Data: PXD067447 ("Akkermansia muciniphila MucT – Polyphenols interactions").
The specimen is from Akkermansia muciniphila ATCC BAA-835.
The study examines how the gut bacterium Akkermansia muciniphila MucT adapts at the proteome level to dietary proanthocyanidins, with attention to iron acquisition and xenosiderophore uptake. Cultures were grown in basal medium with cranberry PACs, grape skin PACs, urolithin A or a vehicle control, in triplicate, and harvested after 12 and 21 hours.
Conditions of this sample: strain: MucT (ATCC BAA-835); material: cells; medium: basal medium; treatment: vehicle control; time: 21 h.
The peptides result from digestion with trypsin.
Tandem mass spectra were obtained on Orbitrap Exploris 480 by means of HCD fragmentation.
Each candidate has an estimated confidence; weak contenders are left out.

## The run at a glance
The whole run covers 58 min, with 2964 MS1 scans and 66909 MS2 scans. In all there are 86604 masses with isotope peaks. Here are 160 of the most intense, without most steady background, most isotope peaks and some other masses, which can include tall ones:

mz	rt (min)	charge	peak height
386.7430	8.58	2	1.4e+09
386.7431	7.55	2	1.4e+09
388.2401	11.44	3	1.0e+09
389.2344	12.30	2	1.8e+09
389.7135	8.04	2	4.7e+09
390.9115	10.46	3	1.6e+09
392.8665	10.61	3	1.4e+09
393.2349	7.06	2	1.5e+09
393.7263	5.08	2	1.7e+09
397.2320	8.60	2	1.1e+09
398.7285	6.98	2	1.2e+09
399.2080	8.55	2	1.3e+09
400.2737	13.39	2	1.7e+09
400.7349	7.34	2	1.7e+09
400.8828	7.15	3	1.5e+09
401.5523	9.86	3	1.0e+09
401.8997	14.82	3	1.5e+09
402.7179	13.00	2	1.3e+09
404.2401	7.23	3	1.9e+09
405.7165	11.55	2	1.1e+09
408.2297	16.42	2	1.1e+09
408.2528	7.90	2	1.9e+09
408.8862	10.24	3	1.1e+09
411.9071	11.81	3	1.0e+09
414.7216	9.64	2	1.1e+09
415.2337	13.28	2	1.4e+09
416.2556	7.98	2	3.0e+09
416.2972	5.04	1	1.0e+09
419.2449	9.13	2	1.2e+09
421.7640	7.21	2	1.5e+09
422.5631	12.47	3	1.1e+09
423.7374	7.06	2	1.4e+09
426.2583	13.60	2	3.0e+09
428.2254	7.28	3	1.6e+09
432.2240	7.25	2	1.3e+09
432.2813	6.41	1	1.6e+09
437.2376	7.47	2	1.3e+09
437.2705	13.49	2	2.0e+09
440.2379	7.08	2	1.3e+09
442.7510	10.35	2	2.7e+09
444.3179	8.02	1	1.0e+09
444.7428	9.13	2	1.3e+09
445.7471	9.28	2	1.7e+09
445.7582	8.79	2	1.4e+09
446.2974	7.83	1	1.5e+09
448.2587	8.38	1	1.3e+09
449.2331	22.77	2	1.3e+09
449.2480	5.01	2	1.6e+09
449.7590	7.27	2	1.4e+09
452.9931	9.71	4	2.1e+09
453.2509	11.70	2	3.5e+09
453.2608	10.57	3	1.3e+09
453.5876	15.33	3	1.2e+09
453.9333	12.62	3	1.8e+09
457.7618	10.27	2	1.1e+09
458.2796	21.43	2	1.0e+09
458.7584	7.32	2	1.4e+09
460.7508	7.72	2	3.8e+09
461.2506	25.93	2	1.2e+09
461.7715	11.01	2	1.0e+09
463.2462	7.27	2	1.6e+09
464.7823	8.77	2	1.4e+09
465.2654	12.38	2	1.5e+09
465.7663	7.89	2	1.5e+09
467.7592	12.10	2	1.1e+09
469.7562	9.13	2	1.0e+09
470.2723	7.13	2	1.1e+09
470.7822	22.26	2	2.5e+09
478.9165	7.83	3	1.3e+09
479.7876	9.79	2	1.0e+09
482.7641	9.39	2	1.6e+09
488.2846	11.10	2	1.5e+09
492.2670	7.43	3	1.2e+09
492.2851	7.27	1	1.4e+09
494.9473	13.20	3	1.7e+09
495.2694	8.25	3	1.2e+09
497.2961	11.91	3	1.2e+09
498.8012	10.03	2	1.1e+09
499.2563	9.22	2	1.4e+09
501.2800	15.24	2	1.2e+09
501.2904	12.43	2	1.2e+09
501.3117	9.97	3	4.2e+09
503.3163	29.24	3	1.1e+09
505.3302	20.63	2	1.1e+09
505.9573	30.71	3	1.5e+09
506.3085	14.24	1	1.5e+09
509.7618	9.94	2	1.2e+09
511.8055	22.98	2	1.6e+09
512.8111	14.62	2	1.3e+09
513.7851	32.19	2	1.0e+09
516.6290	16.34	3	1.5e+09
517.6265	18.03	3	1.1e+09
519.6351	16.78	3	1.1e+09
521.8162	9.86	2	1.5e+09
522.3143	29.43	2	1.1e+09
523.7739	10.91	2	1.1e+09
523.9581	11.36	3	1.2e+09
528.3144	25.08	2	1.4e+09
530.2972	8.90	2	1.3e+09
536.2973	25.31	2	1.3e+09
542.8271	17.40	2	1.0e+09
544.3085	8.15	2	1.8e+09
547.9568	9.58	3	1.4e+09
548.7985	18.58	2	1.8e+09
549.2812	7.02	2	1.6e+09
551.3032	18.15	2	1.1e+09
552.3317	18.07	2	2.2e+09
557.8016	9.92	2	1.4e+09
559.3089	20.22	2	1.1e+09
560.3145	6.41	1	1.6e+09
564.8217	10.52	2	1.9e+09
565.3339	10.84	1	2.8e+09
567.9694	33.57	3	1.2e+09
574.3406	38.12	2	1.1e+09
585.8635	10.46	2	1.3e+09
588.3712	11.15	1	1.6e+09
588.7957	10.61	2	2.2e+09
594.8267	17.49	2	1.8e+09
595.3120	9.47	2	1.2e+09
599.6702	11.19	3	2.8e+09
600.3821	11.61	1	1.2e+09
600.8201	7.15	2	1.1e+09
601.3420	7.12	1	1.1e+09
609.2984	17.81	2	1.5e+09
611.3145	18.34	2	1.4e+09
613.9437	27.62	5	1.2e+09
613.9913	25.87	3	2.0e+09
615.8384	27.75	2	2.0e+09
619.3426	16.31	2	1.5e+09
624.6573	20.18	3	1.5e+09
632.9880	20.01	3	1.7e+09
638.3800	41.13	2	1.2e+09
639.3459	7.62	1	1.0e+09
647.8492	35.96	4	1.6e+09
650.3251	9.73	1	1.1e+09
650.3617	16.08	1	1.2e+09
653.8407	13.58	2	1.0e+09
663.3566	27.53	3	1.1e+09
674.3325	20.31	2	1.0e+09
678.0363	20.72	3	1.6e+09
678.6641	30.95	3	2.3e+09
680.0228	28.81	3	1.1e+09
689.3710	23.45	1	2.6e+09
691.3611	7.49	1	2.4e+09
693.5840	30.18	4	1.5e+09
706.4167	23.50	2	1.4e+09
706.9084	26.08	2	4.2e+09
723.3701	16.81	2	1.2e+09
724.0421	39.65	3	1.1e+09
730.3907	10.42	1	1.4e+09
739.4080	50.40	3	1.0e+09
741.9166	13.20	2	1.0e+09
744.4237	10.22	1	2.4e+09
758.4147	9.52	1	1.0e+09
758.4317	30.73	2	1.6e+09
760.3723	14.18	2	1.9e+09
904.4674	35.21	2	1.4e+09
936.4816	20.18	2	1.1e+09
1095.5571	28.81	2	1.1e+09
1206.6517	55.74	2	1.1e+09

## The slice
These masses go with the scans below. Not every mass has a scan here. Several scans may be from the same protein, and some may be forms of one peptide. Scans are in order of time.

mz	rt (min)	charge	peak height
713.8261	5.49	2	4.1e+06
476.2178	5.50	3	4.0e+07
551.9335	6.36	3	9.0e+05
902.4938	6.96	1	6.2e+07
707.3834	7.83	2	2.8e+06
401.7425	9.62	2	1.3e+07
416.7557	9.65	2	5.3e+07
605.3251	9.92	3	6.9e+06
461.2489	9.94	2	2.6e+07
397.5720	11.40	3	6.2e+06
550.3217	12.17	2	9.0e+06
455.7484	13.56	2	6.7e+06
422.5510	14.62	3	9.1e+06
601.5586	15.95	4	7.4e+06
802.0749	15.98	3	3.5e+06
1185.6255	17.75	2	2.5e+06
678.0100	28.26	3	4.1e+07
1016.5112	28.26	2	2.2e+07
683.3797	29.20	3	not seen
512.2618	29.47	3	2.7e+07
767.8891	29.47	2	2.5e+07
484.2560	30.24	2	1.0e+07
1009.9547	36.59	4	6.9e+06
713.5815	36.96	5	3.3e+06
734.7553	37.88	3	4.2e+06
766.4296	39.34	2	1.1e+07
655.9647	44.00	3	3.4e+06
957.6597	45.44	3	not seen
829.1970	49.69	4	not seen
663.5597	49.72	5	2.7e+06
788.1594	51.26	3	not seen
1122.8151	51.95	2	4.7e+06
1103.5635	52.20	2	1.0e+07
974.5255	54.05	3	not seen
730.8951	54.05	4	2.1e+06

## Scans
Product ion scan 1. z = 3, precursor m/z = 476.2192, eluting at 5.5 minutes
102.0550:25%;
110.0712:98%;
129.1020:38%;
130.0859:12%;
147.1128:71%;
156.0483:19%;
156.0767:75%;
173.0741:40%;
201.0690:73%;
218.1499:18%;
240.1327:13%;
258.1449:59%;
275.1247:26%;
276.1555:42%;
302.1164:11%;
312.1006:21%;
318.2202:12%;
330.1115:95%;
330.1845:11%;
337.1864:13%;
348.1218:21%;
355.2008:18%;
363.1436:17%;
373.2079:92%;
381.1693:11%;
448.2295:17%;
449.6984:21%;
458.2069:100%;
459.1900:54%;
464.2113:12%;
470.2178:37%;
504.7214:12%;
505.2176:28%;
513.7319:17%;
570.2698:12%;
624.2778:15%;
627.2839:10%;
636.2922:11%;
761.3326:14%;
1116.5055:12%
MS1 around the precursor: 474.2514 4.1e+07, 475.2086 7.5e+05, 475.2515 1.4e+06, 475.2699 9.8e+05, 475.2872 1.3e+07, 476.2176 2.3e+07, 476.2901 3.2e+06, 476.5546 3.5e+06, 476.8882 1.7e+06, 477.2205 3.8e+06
Assignments:
156.0767 y1
624.2778 y5
761.3326 y6
381.1693 y6(2+)
449.6984 y7(2+)
513.7319 y8(2+)
570.2698 y9(2+)
636.2922 b11(2+)
275.1247 y2-H2O
505.2176 y8-NH3(2+)
1116.5055 b10-H2O
627.2839 b11-H2O(2+)
102.0550 a1
470.2178 precursor-H2O(3+)
110.0712 immonium H
Best hit: EGTIQHHGHHHH
Confidence in the match: secure, 99%

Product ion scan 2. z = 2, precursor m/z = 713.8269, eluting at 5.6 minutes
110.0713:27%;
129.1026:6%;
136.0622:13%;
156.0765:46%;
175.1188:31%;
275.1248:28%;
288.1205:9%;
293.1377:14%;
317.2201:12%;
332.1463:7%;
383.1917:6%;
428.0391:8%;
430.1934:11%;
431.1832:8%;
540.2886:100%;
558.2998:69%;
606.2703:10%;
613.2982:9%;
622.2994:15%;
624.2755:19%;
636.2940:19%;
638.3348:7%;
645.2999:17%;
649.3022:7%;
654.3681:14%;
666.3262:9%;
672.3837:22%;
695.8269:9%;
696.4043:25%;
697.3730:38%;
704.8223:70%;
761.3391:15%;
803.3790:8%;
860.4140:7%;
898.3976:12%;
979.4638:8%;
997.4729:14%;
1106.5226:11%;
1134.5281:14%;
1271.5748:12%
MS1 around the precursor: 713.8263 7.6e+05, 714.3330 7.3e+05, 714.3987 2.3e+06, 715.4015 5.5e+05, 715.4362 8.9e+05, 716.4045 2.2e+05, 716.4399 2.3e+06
Same neutral mass as scan 1, at another charge and at about the same time. The peaks in common include scan 1's b11(2+), y1, y5 and y6.
Assignments:
156.0765 y1
293.1377 y2
430.1934 y3
624.2755 y5
761.3391 y6
898.3976 y7
649.3022 y11(2+)
288.1205 b3
666.3262 b6
803.3790 b7
860.4140 b8
997.4729 b9
1134.5281 b10
1271.5748 b11
636.2940 b11(2+)
275.1248 y2-H2O
383.1917 b4-H2O
979.4638 b9-H2O
1106.5226 a10
704.8223 precursor-H2O(2+)
332.1463 int HHG
110.0713 immonium H
Best hit: EGTIQHHGHHHH
Confidence in the match: secure, 99%

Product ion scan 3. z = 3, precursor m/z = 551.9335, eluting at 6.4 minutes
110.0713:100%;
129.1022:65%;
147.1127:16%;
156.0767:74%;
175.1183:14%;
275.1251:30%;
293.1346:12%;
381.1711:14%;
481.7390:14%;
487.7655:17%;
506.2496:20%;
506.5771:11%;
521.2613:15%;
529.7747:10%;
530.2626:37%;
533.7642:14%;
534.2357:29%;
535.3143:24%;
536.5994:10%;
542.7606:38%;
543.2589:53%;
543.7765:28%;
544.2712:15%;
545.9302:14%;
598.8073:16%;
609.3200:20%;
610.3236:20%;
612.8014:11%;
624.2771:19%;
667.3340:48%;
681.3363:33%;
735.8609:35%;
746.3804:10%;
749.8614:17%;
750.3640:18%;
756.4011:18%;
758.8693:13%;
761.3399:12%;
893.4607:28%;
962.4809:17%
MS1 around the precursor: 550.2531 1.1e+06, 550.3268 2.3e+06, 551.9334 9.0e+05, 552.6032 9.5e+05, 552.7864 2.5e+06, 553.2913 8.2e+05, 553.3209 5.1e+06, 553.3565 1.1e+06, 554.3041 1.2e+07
Compared with scan 2, the neutral mass is about 227.14 Da heavier. Shared peaks include that scan's y1, y2, y5 and y6. Moved by the same mass, divided by the ion's charge: that scan's b6 to 893.4607 (b8 here), b11(2+) to 749.8614 (b13(2+) here).
Assignments:
156.0767 y1
293.1346 y2
624.2771 y5
761.3399 y6
381.1711 y6(2+)
756.4011 b7
893.4607 b8
544.2712 b10(2+)
612.8014 b11(2+)
681.3363 b12(2+)
749.8614 b13(2+)
275.1251 y2-H2O
610.3236 b6-H2O
545.9302 precursor-H2O(3+)
110.0713 immonium H
750.3640 b13(2+) isotope
Best hit: AREGTIQHHGHHHH
Confidence in the match: secure, 99%

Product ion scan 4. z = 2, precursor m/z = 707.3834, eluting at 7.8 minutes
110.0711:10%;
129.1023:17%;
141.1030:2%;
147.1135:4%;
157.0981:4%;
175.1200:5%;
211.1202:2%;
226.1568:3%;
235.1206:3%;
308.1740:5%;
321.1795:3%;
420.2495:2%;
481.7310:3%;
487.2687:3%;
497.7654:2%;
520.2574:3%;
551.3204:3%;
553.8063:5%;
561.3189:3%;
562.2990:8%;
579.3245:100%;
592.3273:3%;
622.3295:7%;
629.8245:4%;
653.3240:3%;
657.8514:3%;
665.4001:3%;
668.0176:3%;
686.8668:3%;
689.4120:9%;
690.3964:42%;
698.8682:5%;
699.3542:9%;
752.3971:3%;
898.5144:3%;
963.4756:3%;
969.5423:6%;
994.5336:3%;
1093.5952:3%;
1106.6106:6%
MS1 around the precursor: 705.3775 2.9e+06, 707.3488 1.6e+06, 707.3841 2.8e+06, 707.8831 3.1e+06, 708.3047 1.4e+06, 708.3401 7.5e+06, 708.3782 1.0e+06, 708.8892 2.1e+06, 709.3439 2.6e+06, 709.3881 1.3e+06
Assignments:
147.1135 y1
321.1795 y3
420.2495 y4
898.5144 y8
969.5423 y9
1106.6106 y10
553.8063 y10(2+)
622.3295 y11(2+)
657.8514 y12(2+)
308.1740 b3
653.3240 b6
752.3971 b7
994.5336 b9
497.7654 b9(2+)
1093.5952 b10
129.1023 y1-H2O
698.8682 precursor-NH3(2+)
110.0711 immonium H
Best hit: VAHHAHVIEVSSK
Confidence in the match: secure, 99%

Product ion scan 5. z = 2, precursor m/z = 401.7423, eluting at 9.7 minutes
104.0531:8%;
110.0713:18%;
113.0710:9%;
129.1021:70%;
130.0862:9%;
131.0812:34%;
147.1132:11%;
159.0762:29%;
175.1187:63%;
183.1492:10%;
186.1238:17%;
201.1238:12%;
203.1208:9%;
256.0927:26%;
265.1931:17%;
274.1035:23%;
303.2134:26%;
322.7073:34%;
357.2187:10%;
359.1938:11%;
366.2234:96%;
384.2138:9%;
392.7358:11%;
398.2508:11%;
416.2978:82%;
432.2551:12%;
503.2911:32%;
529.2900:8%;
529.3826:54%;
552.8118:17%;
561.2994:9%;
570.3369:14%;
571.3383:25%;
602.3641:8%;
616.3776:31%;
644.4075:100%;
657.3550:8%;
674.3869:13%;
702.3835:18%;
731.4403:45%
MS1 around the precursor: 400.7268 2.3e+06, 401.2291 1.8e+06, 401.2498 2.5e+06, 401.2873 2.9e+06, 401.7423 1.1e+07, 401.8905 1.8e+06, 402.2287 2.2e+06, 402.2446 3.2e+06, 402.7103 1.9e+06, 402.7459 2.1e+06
Assignments:
175.1187 y1
303.2134 y2
416.2978 y3
529.3826 y4
265.1931 y4(2+)
644.4075 y5
322.7073 y5(2+)
731.4403 y6
366.2234 y6(2+)
159.0762 b2
274.1035 b3
357.2187 y6-H2O(2+)
256.0927 b3-H2O
131.0812 a2
392.7358 precursor-H2O(2+)
Best hit: ASDILKR
Confidence in the match: secure, 99%

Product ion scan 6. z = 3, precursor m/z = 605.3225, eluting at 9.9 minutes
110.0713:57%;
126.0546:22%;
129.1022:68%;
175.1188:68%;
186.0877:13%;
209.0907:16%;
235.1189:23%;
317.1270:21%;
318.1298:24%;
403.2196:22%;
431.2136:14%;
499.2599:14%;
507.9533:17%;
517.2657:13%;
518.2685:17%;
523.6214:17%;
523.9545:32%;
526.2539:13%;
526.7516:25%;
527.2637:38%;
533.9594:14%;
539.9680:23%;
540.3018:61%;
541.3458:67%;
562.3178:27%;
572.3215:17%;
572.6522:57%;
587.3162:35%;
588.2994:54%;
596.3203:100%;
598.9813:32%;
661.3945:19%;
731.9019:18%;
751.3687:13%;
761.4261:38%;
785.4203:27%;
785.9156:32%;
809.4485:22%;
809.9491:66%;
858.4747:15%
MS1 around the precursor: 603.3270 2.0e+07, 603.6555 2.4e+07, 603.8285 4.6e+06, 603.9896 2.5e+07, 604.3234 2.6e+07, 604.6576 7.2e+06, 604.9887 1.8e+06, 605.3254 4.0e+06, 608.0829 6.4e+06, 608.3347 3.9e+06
Assignments:
175.1188 y1
562.3178 y4
661.3945 y5
499.2599 b4
526.2539 b9(2+)
110.0713 immonium H
526.7516 b9(2+) isotope
Best hit: QDVRETHANVVHLHR selected as M+3
Confidence in the match: favoured, 75%

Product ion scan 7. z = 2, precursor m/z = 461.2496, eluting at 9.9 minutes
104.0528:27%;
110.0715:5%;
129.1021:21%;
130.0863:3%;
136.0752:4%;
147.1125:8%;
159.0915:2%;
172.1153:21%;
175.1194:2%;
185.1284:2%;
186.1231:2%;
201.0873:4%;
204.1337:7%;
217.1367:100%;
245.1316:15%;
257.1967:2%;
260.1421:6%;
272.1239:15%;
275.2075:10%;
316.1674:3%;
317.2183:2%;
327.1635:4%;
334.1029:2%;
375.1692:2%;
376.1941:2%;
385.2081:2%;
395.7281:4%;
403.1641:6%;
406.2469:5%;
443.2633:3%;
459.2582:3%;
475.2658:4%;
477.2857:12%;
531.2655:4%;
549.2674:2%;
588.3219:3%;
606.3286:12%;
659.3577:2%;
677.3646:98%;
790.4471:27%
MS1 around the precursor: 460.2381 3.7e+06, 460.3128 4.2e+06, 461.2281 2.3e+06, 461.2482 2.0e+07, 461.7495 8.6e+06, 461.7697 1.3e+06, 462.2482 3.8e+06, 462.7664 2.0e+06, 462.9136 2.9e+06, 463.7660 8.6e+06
Assignments:
147.1125 y1
275.2075 y2
406.2469 y3
477.2857 y4
606.3286 y5
677.3646 y6
790.4471 y7
395.7281 y7(2+)
245.1316 b2
316.1674 b3
129.1021 y1-H2O
130.0863 y1-NH3
257.1967 y2-H2O
588.3219 y5-H2O
659.3577 y6-H2O
217.1367 a2
185.1284 int IA
201.0873 int AE
260.1421 int MK
272.1239 int AEA
385.2081 int IAEA
403.1641 int AEAM
104.0528 immonium M
Best hit: MIAEAMKK
Confidence in the match: secure, 99%

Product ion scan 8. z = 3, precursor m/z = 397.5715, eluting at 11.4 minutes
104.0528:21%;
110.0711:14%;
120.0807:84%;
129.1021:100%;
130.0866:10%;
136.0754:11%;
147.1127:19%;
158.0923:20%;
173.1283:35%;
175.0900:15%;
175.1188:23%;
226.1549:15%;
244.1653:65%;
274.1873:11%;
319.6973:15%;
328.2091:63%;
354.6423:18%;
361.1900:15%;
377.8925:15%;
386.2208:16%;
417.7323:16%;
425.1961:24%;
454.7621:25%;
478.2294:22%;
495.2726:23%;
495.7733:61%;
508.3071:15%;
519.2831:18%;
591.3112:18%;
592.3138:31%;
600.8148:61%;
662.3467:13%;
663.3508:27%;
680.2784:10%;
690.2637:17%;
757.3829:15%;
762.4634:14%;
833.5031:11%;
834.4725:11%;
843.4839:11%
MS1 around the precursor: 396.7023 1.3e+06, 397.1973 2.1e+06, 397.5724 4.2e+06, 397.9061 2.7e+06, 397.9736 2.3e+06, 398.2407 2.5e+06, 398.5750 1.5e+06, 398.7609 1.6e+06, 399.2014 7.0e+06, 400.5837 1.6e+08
Assignments:
147.1127 y1
244.1653 y2
361.1900 b6(2+)
417.7323 b7(2+)
129.1021 y1-H2O
130.0866 y1-NH3
226.1549 y2-H2O
158.0923 a2
110.0711 immonium H
Best hit: NALRHEIIPK
Confidence in the match: probable, 90%

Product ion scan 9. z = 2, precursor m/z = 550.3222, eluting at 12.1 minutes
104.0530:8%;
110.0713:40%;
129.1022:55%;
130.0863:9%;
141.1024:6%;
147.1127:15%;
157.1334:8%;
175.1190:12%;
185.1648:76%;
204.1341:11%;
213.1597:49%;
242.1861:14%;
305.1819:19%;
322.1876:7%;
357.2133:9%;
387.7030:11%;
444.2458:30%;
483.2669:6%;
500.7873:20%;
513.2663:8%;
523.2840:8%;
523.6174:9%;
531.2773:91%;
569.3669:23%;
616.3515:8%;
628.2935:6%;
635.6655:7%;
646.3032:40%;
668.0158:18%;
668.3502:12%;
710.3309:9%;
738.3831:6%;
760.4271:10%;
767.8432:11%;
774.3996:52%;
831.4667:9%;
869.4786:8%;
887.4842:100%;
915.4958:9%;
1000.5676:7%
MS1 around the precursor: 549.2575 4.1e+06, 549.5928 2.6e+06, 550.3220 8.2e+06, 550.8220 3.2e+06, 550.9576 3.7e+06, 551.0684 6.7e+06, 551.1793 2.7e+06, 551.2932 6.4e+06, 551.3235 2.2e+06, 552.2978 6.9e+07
Assignments:
147.1127 y1
204.1341 y2
305.1819 y3
531.2773 y5
646.3032 y6
774.3996 y7
387.7030 y7(2+)
887.4842 y8
444.2458 y8(2+)
1000.5676 y9
500.7873 y9(2+)
213.1597 b2
569.3669 b5
129.1022 y1-H2O
130.0863 y1-NH3
513.2663 y5-H2O
628.2935 y6-H2O
869.4786 y8-H2O
185.1648 a2
242.1861 int LK
357.2133 int LKD
Best hit: VILKDPETGK
Confidence in the match: secure, 99%

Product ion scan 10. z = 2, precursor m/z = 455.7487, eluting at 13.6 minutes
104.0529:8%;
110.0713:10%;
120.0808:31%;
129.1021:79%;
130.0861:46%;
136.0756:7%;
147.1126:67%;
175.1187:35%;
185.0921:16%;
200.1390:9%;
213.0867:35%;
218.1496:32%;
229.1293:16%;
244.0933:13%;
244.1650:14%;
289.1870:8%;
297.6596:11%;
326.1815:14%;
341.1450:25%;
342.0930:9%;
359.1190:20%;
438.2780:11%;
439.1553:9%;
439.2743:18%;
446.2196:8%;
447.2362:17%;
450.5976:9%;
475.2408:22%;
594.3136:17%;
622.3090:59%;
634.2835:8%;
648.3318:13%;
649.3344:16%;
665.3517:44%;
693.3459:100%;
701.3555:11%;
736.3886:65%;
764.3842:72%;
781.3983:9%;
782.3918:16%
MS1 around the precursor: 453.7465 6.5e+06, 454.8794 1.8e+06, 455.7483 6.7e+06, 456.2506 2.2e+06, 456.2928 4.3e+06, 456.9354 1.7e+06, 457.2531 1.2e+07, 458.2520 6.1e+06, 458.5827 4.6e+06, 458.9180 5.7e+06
Assignments:
147.1126 y1
218.1496 y2
289.1870 y3
475.2408 b4
622.3090 b5
693.3459 b6
764.3842 b7
129.1021 y1-H2O
130.0861 y1-NH3
200.1390 y2-H2O
594.3136 a5
665.3517 a6
736.3886 a7
447.2362 precursor-NH3(2+)
120.0808 immonium F
Best hit: NRGFFAAK
Confidence in the match: secure, 99%

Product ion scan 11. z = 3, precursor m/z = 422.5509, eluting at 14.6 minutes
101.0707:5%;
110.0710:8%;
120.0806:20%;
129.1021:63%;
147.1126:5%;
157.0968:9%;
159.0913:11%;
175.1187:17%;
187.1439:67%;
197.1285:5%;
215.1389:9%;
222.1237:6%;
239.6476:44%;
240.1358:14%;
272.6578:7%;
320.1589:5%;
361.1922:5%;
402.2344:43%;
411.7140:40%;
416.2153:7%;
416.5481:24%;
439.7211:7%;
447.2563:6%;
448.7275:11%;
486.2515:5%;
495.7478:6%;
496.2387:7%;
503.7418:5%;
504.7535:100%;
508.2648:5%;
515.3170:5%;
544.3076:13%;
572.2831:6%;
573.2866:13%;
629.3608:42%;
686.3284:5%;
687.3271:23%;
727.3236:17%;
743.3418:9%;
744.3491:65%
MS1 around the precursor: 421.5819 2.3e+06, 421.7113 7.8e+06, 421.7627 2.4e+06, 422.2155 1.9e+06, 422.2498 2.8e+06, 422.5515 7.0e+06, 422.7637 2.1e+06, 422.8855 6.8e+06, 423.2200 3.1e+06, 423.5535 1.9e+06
Assignments:
175.1187 y1
239.6476 y3(2+)
361.1922 y5(2+)
411.7140 y6(2+)
504.7535 y7(2+)
495.7478 y7-H2O(2+)
496.2387 y7-NH3(2+)
240.1358 b2-H2O
416.5481 precursor-H2O(3+)
101.0707 immonium Q
120.0806 immonium F
159.0913 immonium W
Best hit: EKWTQDFRR
Confidence in the match: secure, 99%

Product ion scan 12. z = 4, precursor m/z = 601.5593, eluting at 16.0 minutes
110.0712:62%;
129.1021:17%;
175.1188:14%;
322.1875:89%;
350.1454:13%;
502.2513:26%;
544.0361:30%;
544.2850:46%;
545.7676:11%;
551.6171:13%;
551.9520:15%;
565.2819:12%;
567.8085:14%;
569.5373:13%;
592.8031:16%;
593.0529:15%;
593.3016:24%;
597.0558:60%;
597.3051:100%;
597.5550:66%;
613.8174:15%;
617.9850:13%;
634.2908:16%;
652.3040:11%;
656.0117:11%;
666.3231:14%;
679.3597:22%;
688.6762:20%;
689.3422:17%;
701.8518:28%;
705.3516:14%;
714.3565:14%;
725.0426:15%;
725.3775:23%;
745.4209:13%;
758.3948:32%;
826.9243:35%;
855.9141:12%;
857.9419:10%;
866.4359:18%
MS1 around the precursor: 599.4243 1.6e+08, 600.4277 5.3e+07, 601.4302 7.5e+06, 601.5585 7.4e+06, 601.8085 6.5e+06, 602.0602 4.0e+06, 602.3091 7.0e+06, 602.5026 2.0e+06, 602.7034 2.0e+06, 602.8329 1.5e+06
Assignments:
175.1188 y1
322.1875 y2
666.3231 y5
701.8518 y10(2+)
758.3948 y11(2+)
826.9243 y12(2+)
551.6171 y12(3+)
679.3597 y16(3+)
725.0426 y17(3+)
544.0361 y17(4+)
652.3040 b6
350.1454 b3-H2O
634.2908 b6-H2O
597.0558 precursor-H2O(4+)
597.3051 precursor-NH3(4+)
544.2850 int KWTQ
110.0712 immonium H
551.9520 y12(3+) isotope
597.5550 precursor-NH3(4+) isotope
725.3775 y17(3+) isotope
Best hit: ETHANVVHLHREKWTQDFR
Confidence in the match: secure, 99%

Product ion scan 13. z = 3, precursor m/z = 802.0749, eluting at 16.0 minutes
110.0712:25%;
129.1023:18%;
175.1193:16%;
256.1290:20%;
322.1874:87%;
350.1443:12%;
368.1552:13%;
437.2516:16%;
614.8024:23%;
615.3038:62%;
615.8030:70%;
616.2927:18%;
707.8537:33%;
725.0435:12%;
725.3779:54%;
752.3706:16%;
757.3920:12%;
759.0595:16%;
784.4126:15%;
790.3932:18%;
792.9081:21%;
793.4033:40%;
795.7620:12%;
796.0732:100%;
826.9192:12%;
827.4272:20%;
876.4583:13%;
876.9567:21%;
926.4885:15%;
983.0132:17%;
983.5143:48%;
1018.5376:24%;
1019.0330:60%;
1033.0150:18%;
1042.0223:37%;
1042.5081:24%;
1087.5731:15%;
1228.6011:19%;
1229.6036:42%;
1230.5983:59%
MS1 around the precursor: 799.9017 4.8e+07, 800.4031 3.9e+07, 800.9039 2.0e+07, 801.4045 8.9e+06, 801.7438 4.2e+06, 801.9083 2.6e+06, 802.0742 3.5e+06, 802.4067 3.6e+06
Assignments:
175.1193 y1
322.1874 y2
826.9192 y12(2+)
876.4583 y13(2+)
983.0132 y15(2+)
1018.5376 y16(2+)
725.0435 y17(3+)
368.1552 b3
350.1443 b3-H2O
983.5143 b9-H2O
1033.0150 b17-NH3(2+)
796.0732 precursor-NH3(3+)
110.0712 immonium H
725.3779 y17(3+) isotope
827.4272 y12(2+) isotope
876.9567 y13(2+) isotope
1019.0330 y16(2+) isotope
Best hit: ETHANVVHLHREKWTQDFR selected as M+1
Confidence in the match: favoured, 80%
Next best: ETHAN[Deamidated]VVHLHREKWTQDFR [outside chance, 5%]
Either deamidation, or the instrument picked a heavier isotope.

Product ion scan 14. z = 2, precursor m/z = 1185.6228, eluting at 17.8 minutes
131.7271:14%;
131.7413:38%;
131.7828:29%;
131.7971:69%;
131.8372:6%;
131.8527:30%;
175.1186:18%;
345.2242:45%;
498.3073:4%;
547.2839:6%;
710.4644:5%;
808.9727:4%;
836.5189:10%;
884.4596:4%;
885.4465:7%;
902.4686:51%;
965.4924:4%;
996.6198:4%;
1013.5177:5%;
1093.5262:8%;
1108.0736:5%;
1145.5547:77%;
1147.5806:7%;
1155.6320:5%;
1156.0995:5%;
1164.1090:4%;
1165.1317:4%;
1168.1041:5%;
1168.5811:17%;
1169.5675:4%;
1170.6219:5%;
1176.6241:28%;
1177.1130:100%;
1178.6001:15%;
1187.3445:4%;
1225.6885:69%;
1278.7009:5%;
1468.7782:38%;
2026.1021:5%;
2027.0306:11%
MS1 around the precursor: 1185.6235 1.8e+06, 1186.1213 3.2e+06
Assignments:
175.1186 y1
345.2242 y3
547.2839 y5
902.4686 y8
1145.5547 y11
498.3073 b4
996.6198 b9
1225.6885 b11
1468.7782 b14
1013.5177 b19(2+)
884.4596 y8-H2O
885.4465 y8-NH3
1176.6241 precursor-H2O(2+)
1177.1130 precursor-NH3(2+)
Best hit: IVREIVASKNDGADQNISDVAR
Confidence in the match: probable, 90%

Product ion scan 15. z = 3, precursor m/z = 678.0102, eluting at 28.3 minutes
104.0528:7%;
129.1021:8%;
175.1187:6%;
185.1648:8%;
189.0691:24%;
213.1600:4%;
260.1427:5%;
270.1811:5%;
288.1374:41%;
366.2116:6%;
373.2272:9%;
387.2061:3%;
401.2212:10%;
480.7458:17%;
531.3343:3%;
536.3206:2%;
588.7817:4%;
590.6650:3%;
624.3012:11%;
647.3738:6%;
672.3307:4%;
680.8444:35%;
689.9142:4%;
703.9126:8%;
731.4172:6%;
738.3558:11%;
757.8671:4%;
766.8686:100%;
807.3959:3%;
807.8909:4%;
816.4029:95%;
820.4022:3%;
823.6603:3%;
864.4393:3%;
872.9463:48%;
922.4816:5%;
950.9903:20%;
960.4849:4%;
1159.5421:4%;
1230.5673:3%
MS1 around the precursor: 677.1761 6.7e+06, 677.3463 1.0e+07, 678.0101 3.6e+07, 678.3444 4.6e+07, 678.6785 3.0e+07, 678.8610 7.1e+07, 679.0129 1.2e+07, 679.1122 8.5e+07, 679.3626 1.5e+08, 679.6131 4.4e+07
Assignments:
175.1187 y1
531.3343 y4
731.4172 y6
366.2116 y6(2+)
960.4849 y8
480.7458 y8(2+)
588.7817 y10(2+)
624.3012 y11(2+)
680.8444 y12(2+)
738.3558 y13(2+)
766.8686 y14(2+)
816.4029 y15(2+)
872.9463 y16(2+)
922.4816 y17(2+)
950.9903 y18(2+)
189.0691 b2
288.1374 b3
401.2212 b4
1159.5421 y10-NH3
1230.5673 y11-NH3
757.8671 y14-H2O(2+)
807.3959 y15-H2O(2+)
807.8909 y15-NH3(2+)
864.4393 y16-NH3(2+)
260.1427 a3
373.2272 a4
185.1648 int VI-CO
213.1600 int VI
270.1811 int GVI
104.0528 immonium M
Best hit: MGVIVGDLATDNDAERLSR
Confidence in the match: secure, 99%

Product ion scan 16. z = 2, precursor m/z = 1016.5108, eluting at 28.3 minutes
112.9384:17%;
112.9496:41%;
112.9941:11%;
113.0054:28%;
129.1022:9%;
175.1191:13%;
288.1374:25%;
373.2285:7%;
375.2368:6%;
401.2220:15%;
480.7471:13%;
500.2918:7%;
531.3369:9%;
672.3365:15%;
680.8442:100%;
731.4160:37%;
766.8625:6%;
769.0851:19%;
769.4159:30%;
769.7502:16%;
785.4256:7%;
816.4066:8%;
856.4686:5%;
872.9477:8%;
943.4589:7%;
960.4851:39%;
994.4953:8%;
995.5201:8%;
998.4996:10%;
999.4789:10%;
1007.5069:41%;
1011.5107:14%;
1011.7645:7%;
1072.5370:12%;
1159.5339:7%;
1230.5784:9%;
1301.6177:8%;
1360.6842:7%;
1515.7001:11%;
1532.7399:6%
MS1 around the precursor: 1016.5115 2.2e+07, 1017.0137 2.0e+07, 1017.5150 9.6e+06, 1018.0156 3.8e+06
The same neutral mass as scan 15, at another charge and at about the same time. Recurring here: that scan's y1, y4, y6, y8, y12(2+), y14(2+), y15(2+) and y16(2+).
Assignments:
175.1191 y1
375.2368 y3
531.3369 y4
731.4160 y6
960.4851 y8
1360.6842 y12
680.8442 y12(2+)
1532.7399 y14
766.8625 y14(2+)
816.4066 y15(2+)
872.9477 y16(2+)
288.1374 b3
401.2220 b4
500.2918 b5
672.3365 b7
785.4256 b8
856.4686 b9
1072.5370 b11
1301.6177 b13
943.4589 y8-NH3
1159.5339 y10-NH3
1230.5784 y11-NH3
1515.7001 y14-NH3
373.2285 a4
1007.5069 precursor-H2O(2+)
Best hit: MGVIVGDLATDNDAERLSR
Confidence in the match: secure, 99%

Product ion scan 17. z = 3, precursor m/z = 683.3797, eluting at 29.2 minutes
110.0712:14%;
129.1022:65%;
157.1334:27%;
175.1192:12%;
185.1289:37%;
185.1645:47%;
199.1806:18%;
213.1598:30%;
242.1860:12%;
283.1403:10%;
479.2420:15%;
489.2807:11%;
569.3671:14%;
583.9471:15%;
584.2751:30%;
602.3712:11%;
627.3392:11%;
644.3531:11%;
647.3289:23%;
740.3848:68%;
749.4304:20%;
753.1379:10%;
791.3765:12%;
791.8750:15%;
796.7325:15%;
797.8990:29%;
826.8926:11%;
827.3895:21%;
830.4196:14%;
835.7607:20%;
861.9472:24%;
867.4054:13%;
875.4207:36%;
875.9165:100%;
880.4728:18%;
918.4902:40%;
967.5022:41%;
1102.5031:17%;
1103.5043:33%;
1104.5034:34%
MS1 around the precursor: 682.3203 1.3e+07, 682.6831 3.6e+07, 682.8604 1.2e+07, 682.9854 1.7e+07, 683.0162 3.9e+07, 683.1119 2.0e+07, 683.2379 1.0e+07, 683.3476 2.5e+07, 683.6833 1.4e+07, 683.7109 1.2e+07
Relative to scan 9, this peptide measures about 948.49 Da heavier. Recurring here: that scan's b2 and b5. Moved by the same mass, divided by the ion's charge: that scan's y7(2+) to 861.9472 (y15(2+) here), y8(2+) to 918.4902 (y16(2+) here).
Assignments:
175.1192 y1
489.2807 y4
749.4304 y6
880.4728 y7
967.5022 y8
627.3392 y11(2+)
740.3848 y13(2+)
797.8990 y14(2+)
861.9472 y15(2+)
918.4902 y16(2+)
213.1598 b2
569.3671 b5
185.1645 a2
Best hit: VILKDPETGKSMFLNLSR
Confidence in the match: secure, 99%

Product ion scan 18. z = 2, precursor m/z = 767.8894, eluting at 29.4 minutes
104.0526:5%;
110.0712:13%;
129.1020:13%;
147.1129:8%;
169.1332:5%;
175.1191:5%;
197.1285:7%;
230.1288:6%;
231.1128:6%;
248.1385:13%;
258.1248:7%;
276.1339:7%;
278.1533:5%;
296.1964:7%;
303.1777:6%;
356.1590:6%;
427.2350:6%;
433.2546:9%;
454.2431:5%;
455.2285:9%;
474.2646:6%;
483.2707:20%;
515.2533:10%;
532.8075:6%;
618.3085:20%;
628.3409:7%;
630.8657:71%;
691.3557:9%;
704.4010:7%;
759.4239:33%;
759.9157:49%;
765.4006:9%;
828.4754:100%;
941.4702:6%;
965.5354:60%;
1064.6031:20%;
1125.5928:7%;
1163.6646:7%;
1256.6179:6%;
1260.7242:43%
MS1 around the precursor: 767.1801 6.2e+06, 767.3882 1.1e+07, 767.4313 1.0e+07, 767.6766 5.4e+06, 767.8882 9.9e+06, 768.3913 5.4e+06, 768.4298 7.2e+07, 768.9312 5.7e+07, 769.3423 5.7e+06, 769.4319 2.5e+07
Assignments:
175.1191 y1
303.1777 y3
515.2533 y5
628.3409 y6
765.4006 y7
618.3085 y11(2+)
104.0526 immonium M
110.0712 immonium H
Best hit: IADPMELHLPDAGR
Confidence in the match: probable, 90%
Probable co-eluting peptide: QFPVVHPVCAVALR/2 at m/z 768.43, with b2 276.1339, y8 828.4754, y9 965.5354, y10 1064.6031, y11 1163.6646, y12 1260.7242

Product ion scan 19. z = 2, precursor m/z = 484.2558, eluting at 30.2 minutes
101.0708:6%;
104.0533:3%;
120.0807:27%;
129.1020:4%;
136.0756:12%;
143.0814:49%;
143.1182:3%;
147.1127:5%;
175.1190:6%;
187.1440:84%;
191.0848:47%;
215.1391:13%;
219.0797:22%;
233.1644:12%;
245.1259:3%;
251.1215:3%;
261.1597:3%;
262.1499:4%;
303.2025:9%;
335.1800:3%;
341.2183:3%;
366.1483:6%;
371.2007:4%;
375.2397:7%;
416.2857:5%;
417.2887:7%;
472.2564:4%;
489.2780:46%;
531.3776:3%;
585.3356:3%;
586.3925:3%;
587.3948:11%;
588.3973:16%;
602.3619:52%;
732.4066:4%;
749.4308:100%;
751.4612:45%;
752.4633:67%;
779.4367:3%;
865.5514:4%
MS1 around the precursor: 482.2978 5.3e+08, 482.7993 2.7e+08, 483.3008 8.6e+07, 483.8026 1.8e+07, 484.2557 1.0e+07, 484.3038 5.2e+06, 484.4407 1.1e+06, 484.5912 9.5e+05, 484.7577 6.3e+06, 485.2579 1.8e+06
Relative to scan 17, the neutral mass is about 1080.62 Da lighter. Recurring here: scan 17's y1, y4 and y6.
Assignments:
175.1190 y1
262.1499 y2
489.2780 y4
602.3619 y5
749.4308 y6
219.0797 b2
366.1483 b3
245.1259 y2-NH3
472.2564 y4-NH3
585.3356 y5-NH3
732.4066 y6-NH3
191.0848 a2
233.1644 int FL-CO
261.1597 int FL
341.2183 int LNL
104.0533 immonium M
120.0807 immonium F
Best hit: SMFLNLSR
Confidence in the match: secure, 99%

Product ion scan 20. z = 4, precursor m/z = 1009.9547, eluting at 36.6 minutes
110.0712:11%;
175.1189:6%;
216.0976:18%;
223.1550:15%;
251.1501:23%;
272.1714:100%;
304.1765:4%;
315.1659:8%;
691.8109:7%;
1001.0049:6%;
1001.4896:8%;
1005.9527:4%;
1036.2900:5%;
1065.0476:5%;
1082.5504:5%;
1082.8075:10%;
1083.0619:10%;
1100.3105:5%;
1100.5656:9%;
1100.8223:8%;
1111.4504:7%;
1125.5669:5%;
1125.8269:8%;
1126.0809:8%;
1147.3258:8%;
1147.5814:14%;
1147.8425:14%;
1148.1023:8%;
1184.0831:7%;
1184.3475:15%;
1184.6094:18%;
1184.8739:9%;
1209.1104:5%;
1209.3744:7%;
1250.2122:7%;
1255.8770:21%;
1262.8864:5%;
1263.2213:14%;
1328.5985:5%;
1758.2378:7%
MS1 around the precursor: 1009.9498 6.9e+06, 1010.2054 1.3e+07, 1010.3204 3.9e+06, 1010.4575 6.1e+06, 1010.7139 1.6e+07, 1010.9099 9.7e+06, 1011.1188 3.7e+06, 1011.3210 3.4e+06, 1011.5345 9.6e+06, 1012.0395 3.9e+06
Assignments:
175.1189 y1
272.1714 y2
691.8109 y11(2+)
1262.8864 y33(3+)
251.1501 b2
1255.8770 b33(3+)
304.1765 b3-H2O
223.1550 a2
216.0976 int QS
110.0712 immonium H
1263.2213 y33(3+) isotope
Best hit: HLATENFAGQYQSGFRGQGLDFDDFREYMPGDDPR
Confidence in the match: uncertain, 60%

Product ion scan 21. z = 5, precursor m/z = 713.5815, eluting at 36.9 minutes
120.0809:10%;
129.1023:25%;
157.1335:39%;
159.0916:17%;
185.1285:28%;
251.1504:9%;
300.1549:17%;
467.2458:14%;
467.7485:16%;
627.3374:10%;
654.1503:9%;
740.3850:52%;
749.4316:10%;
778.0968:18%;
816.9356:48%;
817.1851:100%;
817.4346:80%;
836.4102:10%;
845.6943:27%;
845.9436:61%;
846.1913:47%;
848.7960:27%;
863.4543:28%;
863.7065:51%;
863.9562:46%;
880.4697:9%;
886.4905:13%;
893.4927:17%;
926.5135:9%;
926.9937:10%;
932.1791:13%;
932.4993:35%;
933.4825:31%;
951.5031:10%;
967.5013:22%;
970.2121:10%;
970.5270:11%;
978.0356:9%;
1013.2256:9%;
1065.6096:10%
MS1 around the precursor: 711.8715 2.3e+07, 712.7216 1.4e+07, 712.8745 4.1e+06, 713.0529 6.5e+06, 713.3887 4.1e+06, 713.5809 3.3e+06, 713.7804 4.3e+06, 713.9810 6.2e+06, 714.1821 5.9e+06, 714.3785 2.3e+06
Compared with scan 17, the neutral mass is about 1515.75 Da heavier. Shared peaks include scan 17's y6, y7, y8, y11(2+) and y13(2+).
Assignments:
749.4316 y6
880.4697 y7
967.5013 y8
627.3374 y11(2+)
740.3850 y13(2+)
778.0968 y21(3+)
848.7960 y23(3+)
886.4905 y24(3+)
932.1791 y25(3+)
185.1285 b2
300.1549 b3
863.4543 y7-NH3
157.1335 a2
120.0809 immonium F
Best hit: IADPMELHLPDAGRVILKDPETGKSMFLNLSR
Confidence in the match: probable, 90%

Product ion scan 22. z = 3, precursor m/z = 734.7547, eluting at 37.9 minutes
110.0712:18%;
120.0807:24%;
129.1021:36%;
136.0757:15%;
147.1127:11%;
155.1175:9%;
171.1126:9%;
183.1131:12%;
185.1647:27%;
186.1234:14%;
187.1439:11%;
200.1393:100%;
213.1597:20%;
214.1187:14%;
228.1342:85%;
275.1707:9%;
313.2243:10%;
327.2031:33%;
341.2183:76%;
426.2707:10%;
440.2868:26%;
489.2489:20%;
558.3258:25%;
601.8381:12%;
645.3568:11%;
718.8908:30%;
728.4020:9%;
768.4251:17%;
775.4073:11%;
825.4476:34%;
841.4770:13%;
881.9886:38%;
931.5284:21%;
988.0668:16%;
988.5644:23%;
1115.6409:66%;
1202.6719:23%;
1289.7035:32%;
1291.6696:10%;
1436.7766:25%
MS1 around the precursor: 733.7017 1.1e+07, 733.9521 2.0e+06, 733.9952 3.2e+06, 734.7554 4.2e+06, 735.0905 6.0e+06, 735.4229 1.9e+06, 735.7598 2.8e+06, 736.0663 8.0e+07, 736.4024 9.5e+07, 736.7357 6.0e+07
Assignments:
147.1127 y1
275.1707 y2
1115.6409 y11
558.3258 y11(2+)
1202.6719 y12
601.8381 y12(2+)
1289.7035 y13
645.3568 y13(2+)
1436.7766 y14
718.8908 y14(2+)
768.4251 y15(2+)
825.4476 y16(2+)
881.9886 y17(2+)
931.5284 y18(2+)
988.0668 y19(2+)
228.1342 b2
341.2183 b3
440.2868 b4
129.1021 y1-H2O
200.1393 a2
313.2243 a3
185.1647 int LV-CO
186.1234 int GK
213.1597 int LV
214.1187 int NV
327.2031 int VIN
426.2707 int VINV
120.0807 immonium F
988.5644 y19(2+) isotope
Best hit: NLLVINVFSSPGSGKTSLLQK
Confidence in the match: secure, 99%

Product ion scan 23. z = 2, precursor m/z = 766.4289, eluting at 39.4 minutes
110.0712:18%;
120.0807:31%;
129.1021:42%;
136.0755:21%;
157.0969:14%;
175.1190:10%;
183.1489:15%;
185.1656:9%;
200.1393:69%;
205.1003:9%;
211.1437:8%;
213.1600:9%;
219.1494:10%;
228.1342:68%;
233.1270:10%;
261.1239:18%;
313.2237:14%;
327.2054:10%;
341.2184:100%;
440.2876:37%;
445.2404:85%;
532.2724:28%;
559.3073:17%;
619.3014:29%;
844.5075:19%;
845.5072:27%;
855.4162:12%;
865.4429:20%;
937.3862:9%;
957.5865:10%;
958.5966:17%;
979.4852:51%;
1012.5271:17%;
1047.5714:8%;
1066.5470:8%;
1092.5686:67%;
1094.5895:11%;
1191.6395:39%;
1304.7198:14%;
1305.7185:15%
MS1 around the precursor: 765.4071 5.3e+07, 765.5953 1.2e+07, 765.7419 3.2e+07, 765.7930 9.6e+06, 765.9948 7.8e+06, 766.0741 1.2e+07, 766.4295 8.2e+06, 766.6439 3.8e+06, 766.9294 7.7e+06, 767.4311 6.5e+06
Compared with scan 22, this peptide measures about 670.40 Da lighter. The peaks in common include scan 22's b2, b3 and b4. Shifted by that mass: scan 22's y11 to 445.2404 (y5 here), y12 to 532.2724 (y6 here), y13 to 619.3014 (y7 here).
Assignments:
445.2404 y5
532.2724 y6
619.3014 y7
865.4429 y9
979.4852 y10
1092.5686 y11
1191.6395 y12
1304.7198 y13
228.1342 b2
341.2184 b3
440.2876 b4
129.1021 y1-H2O
200.1393 a2
313.2237 a3
185.1656 int LV-CO
213.1600 int LV
327.2054 int VIN
120.0807 immonium F
1305.7185 y13 isotope
Best hit: NLLVINVFSSPGSGK
Confidence in the match: secure, 99%

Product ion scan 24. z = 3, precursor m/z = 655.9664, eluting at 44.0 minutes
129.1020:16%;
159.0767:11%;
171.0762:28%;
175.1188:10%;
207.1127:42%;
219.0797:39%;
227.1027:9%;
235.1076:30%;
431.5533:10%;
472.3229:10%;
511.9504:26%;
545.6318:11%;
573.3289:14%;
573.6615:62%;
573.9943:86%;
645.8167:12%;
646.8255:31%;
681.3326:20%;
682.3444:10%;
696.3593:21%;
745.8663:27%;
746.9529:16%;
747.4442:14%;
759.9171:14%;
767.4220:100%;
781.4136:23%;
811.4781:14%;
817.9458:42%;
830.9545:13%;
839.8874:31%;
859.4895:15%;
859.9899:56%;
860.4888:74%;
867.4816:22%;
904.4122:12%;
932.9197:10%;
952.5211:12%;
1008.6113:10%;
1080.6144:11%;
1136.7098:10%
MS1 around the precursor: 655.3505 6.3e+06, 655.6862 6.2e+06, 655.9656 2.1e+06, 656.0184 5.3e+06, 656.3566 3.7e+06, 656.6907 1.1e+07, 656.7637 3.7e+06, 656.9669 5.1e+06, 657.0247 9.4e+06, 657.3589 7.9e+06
Assignments:
175.1188 y1
645.8167 y10(2+)
681.3326 y11(2+)
839.8874 y14(2+)
904.4122 y15(2+)
932.9197 y16(2+)
159.0767 b2
Best hit: TGEGMEAWCEEIVERAR
Confidence in the match: probable, 90%

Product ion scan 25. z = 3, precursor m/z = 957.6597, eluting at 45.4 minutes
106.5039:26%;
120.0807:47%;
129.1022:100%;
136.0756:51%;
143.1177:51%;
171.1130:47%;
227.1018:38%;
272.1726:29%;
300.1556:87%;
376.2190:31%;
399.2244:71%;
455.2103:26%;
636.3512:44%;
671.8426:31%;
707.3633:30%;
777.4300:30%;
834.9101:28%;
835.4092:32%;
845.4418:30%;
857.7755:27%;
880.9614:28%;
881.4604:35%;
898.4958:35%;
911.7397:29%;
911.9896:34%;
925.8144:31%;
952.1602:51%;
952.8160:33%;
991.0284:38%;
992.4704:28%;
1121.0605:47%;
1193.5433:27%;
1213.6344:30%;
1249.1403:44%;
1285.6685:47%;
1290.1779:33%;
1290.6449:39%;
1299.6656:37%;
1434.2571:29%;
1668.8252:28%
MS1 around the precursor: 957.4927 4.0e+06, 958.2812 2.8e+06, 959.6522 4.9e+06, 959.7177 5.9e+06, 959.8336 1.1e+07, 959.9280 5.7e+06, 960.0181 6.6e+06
Assignments: none made
Best hit: no reliable match

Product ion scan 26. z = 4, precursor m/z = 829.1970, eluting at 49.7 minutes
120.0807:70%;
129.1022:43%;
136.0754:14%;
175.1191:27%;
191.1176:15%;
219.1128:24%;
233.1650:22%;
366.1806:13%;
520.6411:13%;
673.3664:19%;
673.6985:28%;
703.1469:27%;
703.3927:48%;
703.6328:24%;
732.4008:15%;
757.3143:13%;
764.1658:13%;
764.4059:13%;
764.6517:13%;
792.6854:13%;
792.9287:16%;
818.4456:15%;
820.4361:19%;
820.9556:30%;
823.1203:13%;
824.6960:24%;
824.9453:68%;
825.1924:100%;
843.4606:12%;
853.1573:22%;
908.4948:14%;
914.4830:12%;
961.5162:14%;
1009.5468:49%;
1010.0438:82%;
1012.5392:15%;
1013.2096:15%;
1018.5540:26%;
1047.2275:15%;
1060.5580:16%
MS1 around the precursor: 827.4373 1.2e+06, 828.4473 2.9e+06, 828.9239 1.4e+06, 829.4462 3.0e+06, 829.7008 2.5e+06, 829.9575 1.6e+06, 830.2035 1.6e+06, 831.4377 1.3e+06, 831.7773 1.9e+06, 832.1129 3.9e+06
Assignments:
175.1191 y1
520.6411 y13(3+)
853.1573 y22(3+)
1018.5540 y26(3+)
764.1658 y26(4+)
757.3143 b6
820.4361 b14(2+)
914.4830 b24(3+)
1047.2275 b27(3+)
233.1650 a2
824.6960 precursor-H2O(4+)
824.9453 precursor-NH3(4+)
120.0807 immonium F
825.1924 precursor-NH3(4+) isotope
Best hit: FLEDHDVRSVLSQLDVDRVLGFVTEIRR
Confidence in the match: uncertain, 60%

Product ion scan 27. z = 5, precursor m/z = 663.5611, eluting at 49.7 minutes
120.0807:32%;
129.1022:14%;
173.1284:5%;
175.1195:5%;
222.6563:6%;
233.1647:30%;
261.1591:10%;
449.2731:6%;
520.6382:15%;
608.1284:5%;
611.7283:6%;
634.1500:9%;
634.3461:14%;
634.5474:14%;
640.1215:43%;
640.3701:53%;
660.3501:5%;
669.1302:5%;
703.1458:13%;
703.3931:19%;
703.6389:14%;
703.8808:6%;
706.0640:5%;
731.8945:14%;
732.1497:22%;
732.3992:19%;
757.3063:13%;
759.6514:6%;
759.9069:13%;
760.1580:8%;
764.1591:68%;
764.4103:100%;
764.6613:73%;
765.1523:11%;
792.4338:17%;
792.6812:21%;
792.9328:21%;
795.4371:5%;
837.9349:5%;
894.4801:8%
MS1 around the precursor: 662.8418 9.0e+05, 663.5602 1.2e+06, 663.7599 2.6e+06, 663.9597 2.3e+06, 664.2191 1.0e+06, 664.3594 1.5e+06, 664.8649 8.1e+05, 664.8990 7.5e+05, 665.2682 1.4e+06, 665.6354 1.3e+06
Assignments:
175.1195 y1
222.6563 y3(2+)
449.2731 y11(3+)
520.6382 y13(3+)
706.0640 y18(3+)
261.1591 b2
757.3063 b6
233.1647 a2
120.0807 immonium F
Best hit: FLEDHDVRSVLSQLDVDRVLGFVTEIRR
Confidence in the match: probable, 90%

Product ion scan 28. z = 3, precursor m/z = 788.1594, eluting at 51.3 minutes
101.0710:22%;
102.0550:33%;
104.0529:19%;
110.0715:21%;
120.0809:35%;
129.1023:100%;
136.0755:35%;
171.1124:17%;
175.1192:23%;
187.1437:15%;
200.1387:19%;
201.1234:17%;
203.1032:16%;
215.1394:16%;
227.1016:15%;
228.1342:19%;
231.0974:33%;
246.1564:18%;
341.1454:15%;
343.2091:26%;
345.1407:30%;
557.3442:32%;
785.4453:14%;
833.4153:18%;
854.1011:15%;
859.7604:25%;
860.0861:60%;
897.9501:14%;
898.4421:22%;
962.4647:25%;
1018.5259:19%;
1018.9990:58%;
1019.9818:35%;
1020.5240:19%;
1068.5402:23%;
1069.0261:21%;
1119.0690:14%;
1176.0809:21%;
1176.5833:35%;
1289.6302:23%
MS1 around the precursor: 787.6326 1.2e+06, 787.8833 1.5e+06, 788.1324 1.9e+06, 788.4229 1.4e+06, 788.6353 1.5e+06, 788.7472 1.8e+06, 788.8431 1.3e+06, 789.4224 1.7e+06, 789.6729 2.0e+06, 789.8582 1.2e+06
Assignments: none made
Best hit: no reliable match

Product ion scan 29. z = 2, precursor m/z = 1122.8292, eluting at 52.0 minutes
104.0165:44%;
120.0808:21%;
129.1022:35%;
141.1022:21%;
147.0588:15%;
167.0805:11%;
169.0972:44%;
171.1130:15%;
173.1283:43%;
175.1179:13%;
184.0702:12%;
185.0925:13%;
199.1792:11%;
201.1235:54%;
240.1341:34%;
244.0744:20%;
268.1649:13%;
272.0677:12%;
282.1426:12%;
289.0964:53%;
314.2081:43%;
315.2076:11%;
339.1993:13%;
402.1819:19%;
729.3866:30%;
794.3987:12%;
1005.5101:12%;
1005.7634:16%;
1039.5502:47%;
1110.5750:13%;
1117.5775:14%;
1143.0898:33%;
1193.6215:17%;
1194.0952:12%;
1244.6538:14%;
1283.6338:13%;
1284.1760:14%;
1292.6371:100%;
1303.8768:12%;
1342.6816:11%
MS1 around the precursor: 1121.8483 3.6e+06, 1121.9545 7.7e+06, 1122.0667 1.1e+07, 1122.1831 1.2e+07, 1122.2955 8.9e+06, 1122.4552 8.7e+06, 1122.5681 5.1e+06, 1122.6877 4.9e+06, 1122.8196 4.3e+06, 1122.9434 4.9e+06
Assignments: none made
Best hit: not identified

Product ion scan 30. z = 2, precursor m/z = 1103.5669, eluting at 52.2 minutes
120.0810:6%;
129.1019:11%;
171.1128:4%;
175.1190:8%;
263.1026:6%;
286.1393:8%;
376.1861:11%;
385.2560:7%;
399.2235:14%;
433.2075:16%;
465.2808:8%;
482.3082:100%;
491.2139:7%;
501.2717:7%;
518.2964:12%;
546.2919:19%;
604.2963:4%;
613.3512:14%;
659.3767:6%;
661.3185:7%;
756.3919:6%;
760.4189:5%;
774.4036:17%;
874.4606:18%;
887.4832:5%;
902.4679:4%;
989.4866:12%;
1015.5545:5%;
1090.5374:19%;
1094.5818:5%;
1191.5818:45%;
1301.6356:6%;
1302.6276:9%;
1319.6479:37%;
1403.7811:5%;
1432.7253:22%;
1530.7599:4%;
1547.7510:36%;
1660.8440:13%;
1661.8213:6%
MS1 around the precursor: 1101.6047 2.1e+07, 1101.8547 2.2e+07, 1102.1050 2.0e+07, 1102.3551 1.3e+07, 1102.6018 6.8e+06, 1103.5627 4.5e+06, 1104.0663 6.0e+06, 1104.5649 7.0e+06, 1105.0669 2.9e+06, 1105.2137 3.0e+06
Assignments:
175.1190 y1
385.2560 y3
482.3082 y4
613.3512 y5
760.4189 y6
874.4606 y7
989.4866 y8
1090.5374 y9
1191.5818 y10
1319.6479 y11
1432.7253 y12
1547.7510 y13
1660.8440 y14
171.1128 b2
399.2235 b4
546.2919 b5
659.3767 b6
774.4036 b7
887.4832 b8
1015.5545 b9
465.2808 y4-NH3
1301.6356 y11-H2O
756.3919 b7-H2O
518.2964 a5
263.1026 int DF
286.1393 int GID
376.1861 int IDF
433.2075 int GIDF
491.2139 int DFLD
120.0810 immonium F
Best hit: LGIDFLDLQTTDNFMPPLR
Confidence in the match: secure, 99%

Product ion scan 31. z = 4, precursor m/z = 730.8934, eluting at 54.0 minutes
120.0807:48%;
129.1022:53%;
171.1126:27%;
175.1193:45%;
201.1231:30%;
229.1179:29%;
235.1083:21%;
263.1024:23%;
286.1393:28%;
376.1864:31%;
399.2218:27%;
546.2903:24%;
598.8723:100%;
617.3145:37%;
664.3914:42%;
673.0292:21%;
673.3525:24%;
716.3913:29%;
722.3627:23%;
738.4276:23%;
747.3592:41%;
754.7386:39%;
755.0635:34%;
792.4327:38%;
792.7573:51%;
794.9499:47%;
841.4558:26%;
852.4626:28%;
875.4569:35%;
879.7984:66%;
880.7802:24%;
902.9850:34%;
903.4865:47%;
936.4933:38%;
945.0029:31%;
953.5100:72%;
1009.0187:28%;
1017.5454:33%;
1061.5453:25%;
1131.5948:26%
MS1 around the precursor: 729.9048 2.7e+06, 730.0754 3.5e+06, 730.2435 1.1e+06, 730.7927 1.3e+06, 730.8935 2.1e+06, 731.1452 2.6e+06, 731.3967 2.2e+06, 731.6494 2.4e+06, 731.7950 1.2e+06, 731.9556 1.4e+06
Compared with scan 30, the neutral mass is about 714.43 Da heavier. The peaks in common include that scan's b2, b4, b5 and y1.
Assignments:
175.1193 y1
598.8723 y10(2+)
664.3914 y11(2+)
794.9499 y13(2+)
852.4626 y14(2+)
902.9850 y15(2+)
953.5100 y16(2+)
1017.5454 y17(2+)
716.3913 y18(3+)
1131.5948 y19(2+)
754.7386 y19(3+)
792.4327 y20(3+)
841.4558 y21(3+)
879.7984 y22(3+)
936.4933 y24(3+)
171.1126 b2
399.2218 b4
546.2903 b5
945.0029 y16-NH3(2+)
1009.0187 y17-NH3(2+)
201.1231 int ID-CO
229.1179 int ID
235.1083 int DF-CO
263.1024 int DF
286.1393 int GID
376.1864 int IDF
120.0807 immonium F
903.4865 y15(2+) isotope
Best hit: LGIDFLDLQTTDNFMPPLRALFARR
Confidence in the match: secure, 99%

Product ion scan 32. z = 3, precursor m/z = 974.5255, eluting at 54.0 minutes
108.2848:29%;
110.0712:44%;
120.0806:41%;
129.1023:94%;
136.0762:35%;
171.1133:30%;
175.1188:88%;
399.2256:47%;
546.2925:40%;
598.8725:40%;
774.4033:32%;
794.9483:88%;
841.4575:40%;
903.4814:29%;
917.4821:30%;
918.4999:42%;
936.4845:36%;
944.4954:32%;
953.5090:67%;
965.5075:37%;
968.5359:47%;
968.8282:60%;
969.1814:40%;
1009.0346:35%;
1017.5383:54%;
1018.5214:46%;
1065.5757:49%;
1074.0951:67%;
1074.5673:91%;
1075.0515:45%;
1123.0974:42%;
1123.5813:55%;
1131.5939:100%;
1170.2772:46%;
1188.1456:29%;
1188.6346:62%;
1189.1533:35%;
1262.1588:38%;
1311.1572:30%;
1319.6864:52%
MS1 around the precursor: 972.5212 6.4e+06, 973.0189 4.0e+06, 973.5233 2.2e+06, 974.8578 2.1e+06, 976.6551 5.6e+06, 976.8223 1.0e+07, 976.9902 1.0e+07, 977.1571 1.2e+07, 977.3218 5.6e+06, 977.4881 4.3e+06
Assignments:
175.1188 y1
598.8725 y10(2+)
794.9483 y13(2+)
953.5090 y16(2+)
1017.5383 y17(2+)
1131.5939 y19(2+)
1188.1456 y20(2+)
917.4821 y23(3+)
171.1133 b2
399.2256 b4
546.2925 b5
774.4033 b7
944.4954 y16-H2O(2+)
1009.0346 y17-NH3(2+)
1065.5757 y18-NH3(2+)
120.0806 immonium F
Best hit: LGIDFLDLQTTDNFMPPLRALFARR selected as M+1
Confidence in the match: probable, 90%

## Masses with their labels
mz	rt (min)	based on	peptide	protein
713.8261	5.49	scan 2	EGTIQHHGHHHH	Hydrogenase accessory protein HypB (B2UKU9)
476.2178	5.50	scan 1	EGTIQHHGHHHH	Hydrogenase accessory protein HypB (B2UKU9)
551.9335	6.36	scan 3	AREGTIQHHGHHHH	Hydrogenase accessory protein HypB (B2UKU9)
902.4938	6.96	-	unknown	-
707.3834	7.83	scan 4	VAHHAHVIEVSSK	Hydrogenase accessory protein HypB (B2UKU9)
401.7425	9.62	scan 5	ASDILKR	DUF58 domain-containing protein (B2UMP2)
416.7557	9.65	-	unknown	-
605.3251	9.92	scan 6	QDVRETHANVVHLHR selected as M+3 (uncertain)	DUF58 domain-containing protein (B2UMP2), if the peptide is right
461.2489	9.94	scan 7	MIAEAMKK	Hydrogenase accessory protein HypB (B2UKU9)
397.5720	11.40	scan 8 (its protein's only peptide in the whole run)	NALRHEIIPK	tilS (rests on one peptide)
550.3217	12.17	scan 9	VILKDPETGK	DUF58 domain-containing protein (B2UMP2)
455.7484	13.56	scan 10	NRGFFAAK	Hydrogenase accessory protein HypB (B2UKU9)
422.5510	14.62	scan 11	EKWTQDFRR	DUF58 domain-containing protein (B2UMP2)
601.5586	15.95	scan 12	ETHANVVHLHREKWTQDFR	DUF58 domain-containing protein (B2UMP2)
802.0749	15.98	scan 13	ETHANVVHLHREKWTQDFR selected as M+1 (uncertain)	DUF58 domain-containing protein (B2UMP2)
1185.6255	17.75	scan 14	IVREIVASKNDGADQNISDVAR	DUF58 domain-containing protein (B2UMP2)
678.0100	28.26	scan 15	MGVIVGDLATDNDAERLSR	Hydrogenase accessory protein HypB (B2UKU9)
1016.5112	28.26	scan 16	MGVIVGDLATDNDAERLSR	Hydrogenase accessory protein HypB (B2UKU9)
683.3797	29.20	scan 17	VILKDPETGKSMFLNLSR	DUF58 domain-containing protein (B2UMP2)
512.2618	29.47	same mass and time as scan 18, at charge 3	IADPMELHLPDAGR	DUF58 domain-containing protein (B2UMP2)
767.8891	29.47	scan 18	IADPMELHLPDAGR	DUF58 domain-containing protein (B2UMP2)
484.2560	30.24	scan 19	SMFLNLSR	DUF58 domain-containing protein (B2UMP2)
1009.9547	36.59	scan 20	HLATENFAGQYQSGFRGQGLDFDDFREYMPGDDPR (uncertain)	DUF58 domain-containing protein (B2UMP2), if the peptide is right
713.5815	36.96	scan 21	IADPMELHLPDAGRVILKDPETGKSMFLNLSR	DUF58 domain-containing protein (B2UMP2)
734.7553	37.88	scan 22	NLLVINVFSSPGSGKTSLLQK	Hydrogenase accessory protein HypB (B2UKU9)
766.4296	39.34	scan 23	NLLVINVFSSPGSGK	Hydrogenase accessory protein HypB (B2UKU9)
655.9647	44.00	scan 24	TGEGMEAWCEEIVERAR	Hydrogenase accessory protein HypB (B2UKU9)
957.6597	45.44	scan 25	unknown	-
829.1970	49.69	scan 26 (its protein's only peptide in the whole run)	FLEDHDVRSVLSQLDVDRVLGFVTEIRR (uncertain)	CvpA family protein (B2UNJ6), if the peptide is right (rests on one peptide)
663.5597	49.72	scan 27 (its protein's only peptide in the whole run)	FLEDHDVRSVLSQLDVDRVLGFVTEIRR	CvpA family protein (B2UNJ6) (rests on one peptide)
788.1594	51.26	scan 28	unknown	-
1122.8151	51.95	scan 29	unknown	-
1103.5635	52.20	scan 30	LGIDFLDLQTTDNFMPPLR	DUF58 domain-containing protein (B2UMP2)
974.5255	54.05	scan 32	LGIDFLDLQTTDNFMPPLRALFARR selected as M+1	DUF58 domain-containing protein (B2UMP2)
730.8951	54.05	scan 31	LGIDFLDLQTTDNFMPPLRALFARR	DUF58 domain-containing protein (B2UMP2)

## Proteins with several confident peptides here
- Scans 1, 2, 3, 4, 7, 10, 15, 16, 22, 23 and 24: 9 peptides of Hydrogenase accessory protein HypB (Amuc_1398, B2UKU9). These scans cover residues 37-65, 76-94, 114-121, 202-231 and 233-246 of its 246 residues.
- Scans 5, 9, 11, 12, 13, 14, 17, 18, 19, 21, 30, 31 and 32: 11 peptides of DUF58 domain-containing protein (Amuc_1780, B2UMP2). These scans cover residues 4-10, 148-169, 210-241 and 246-290 of its 296 residues. Scans 6 and 20 may belong here too.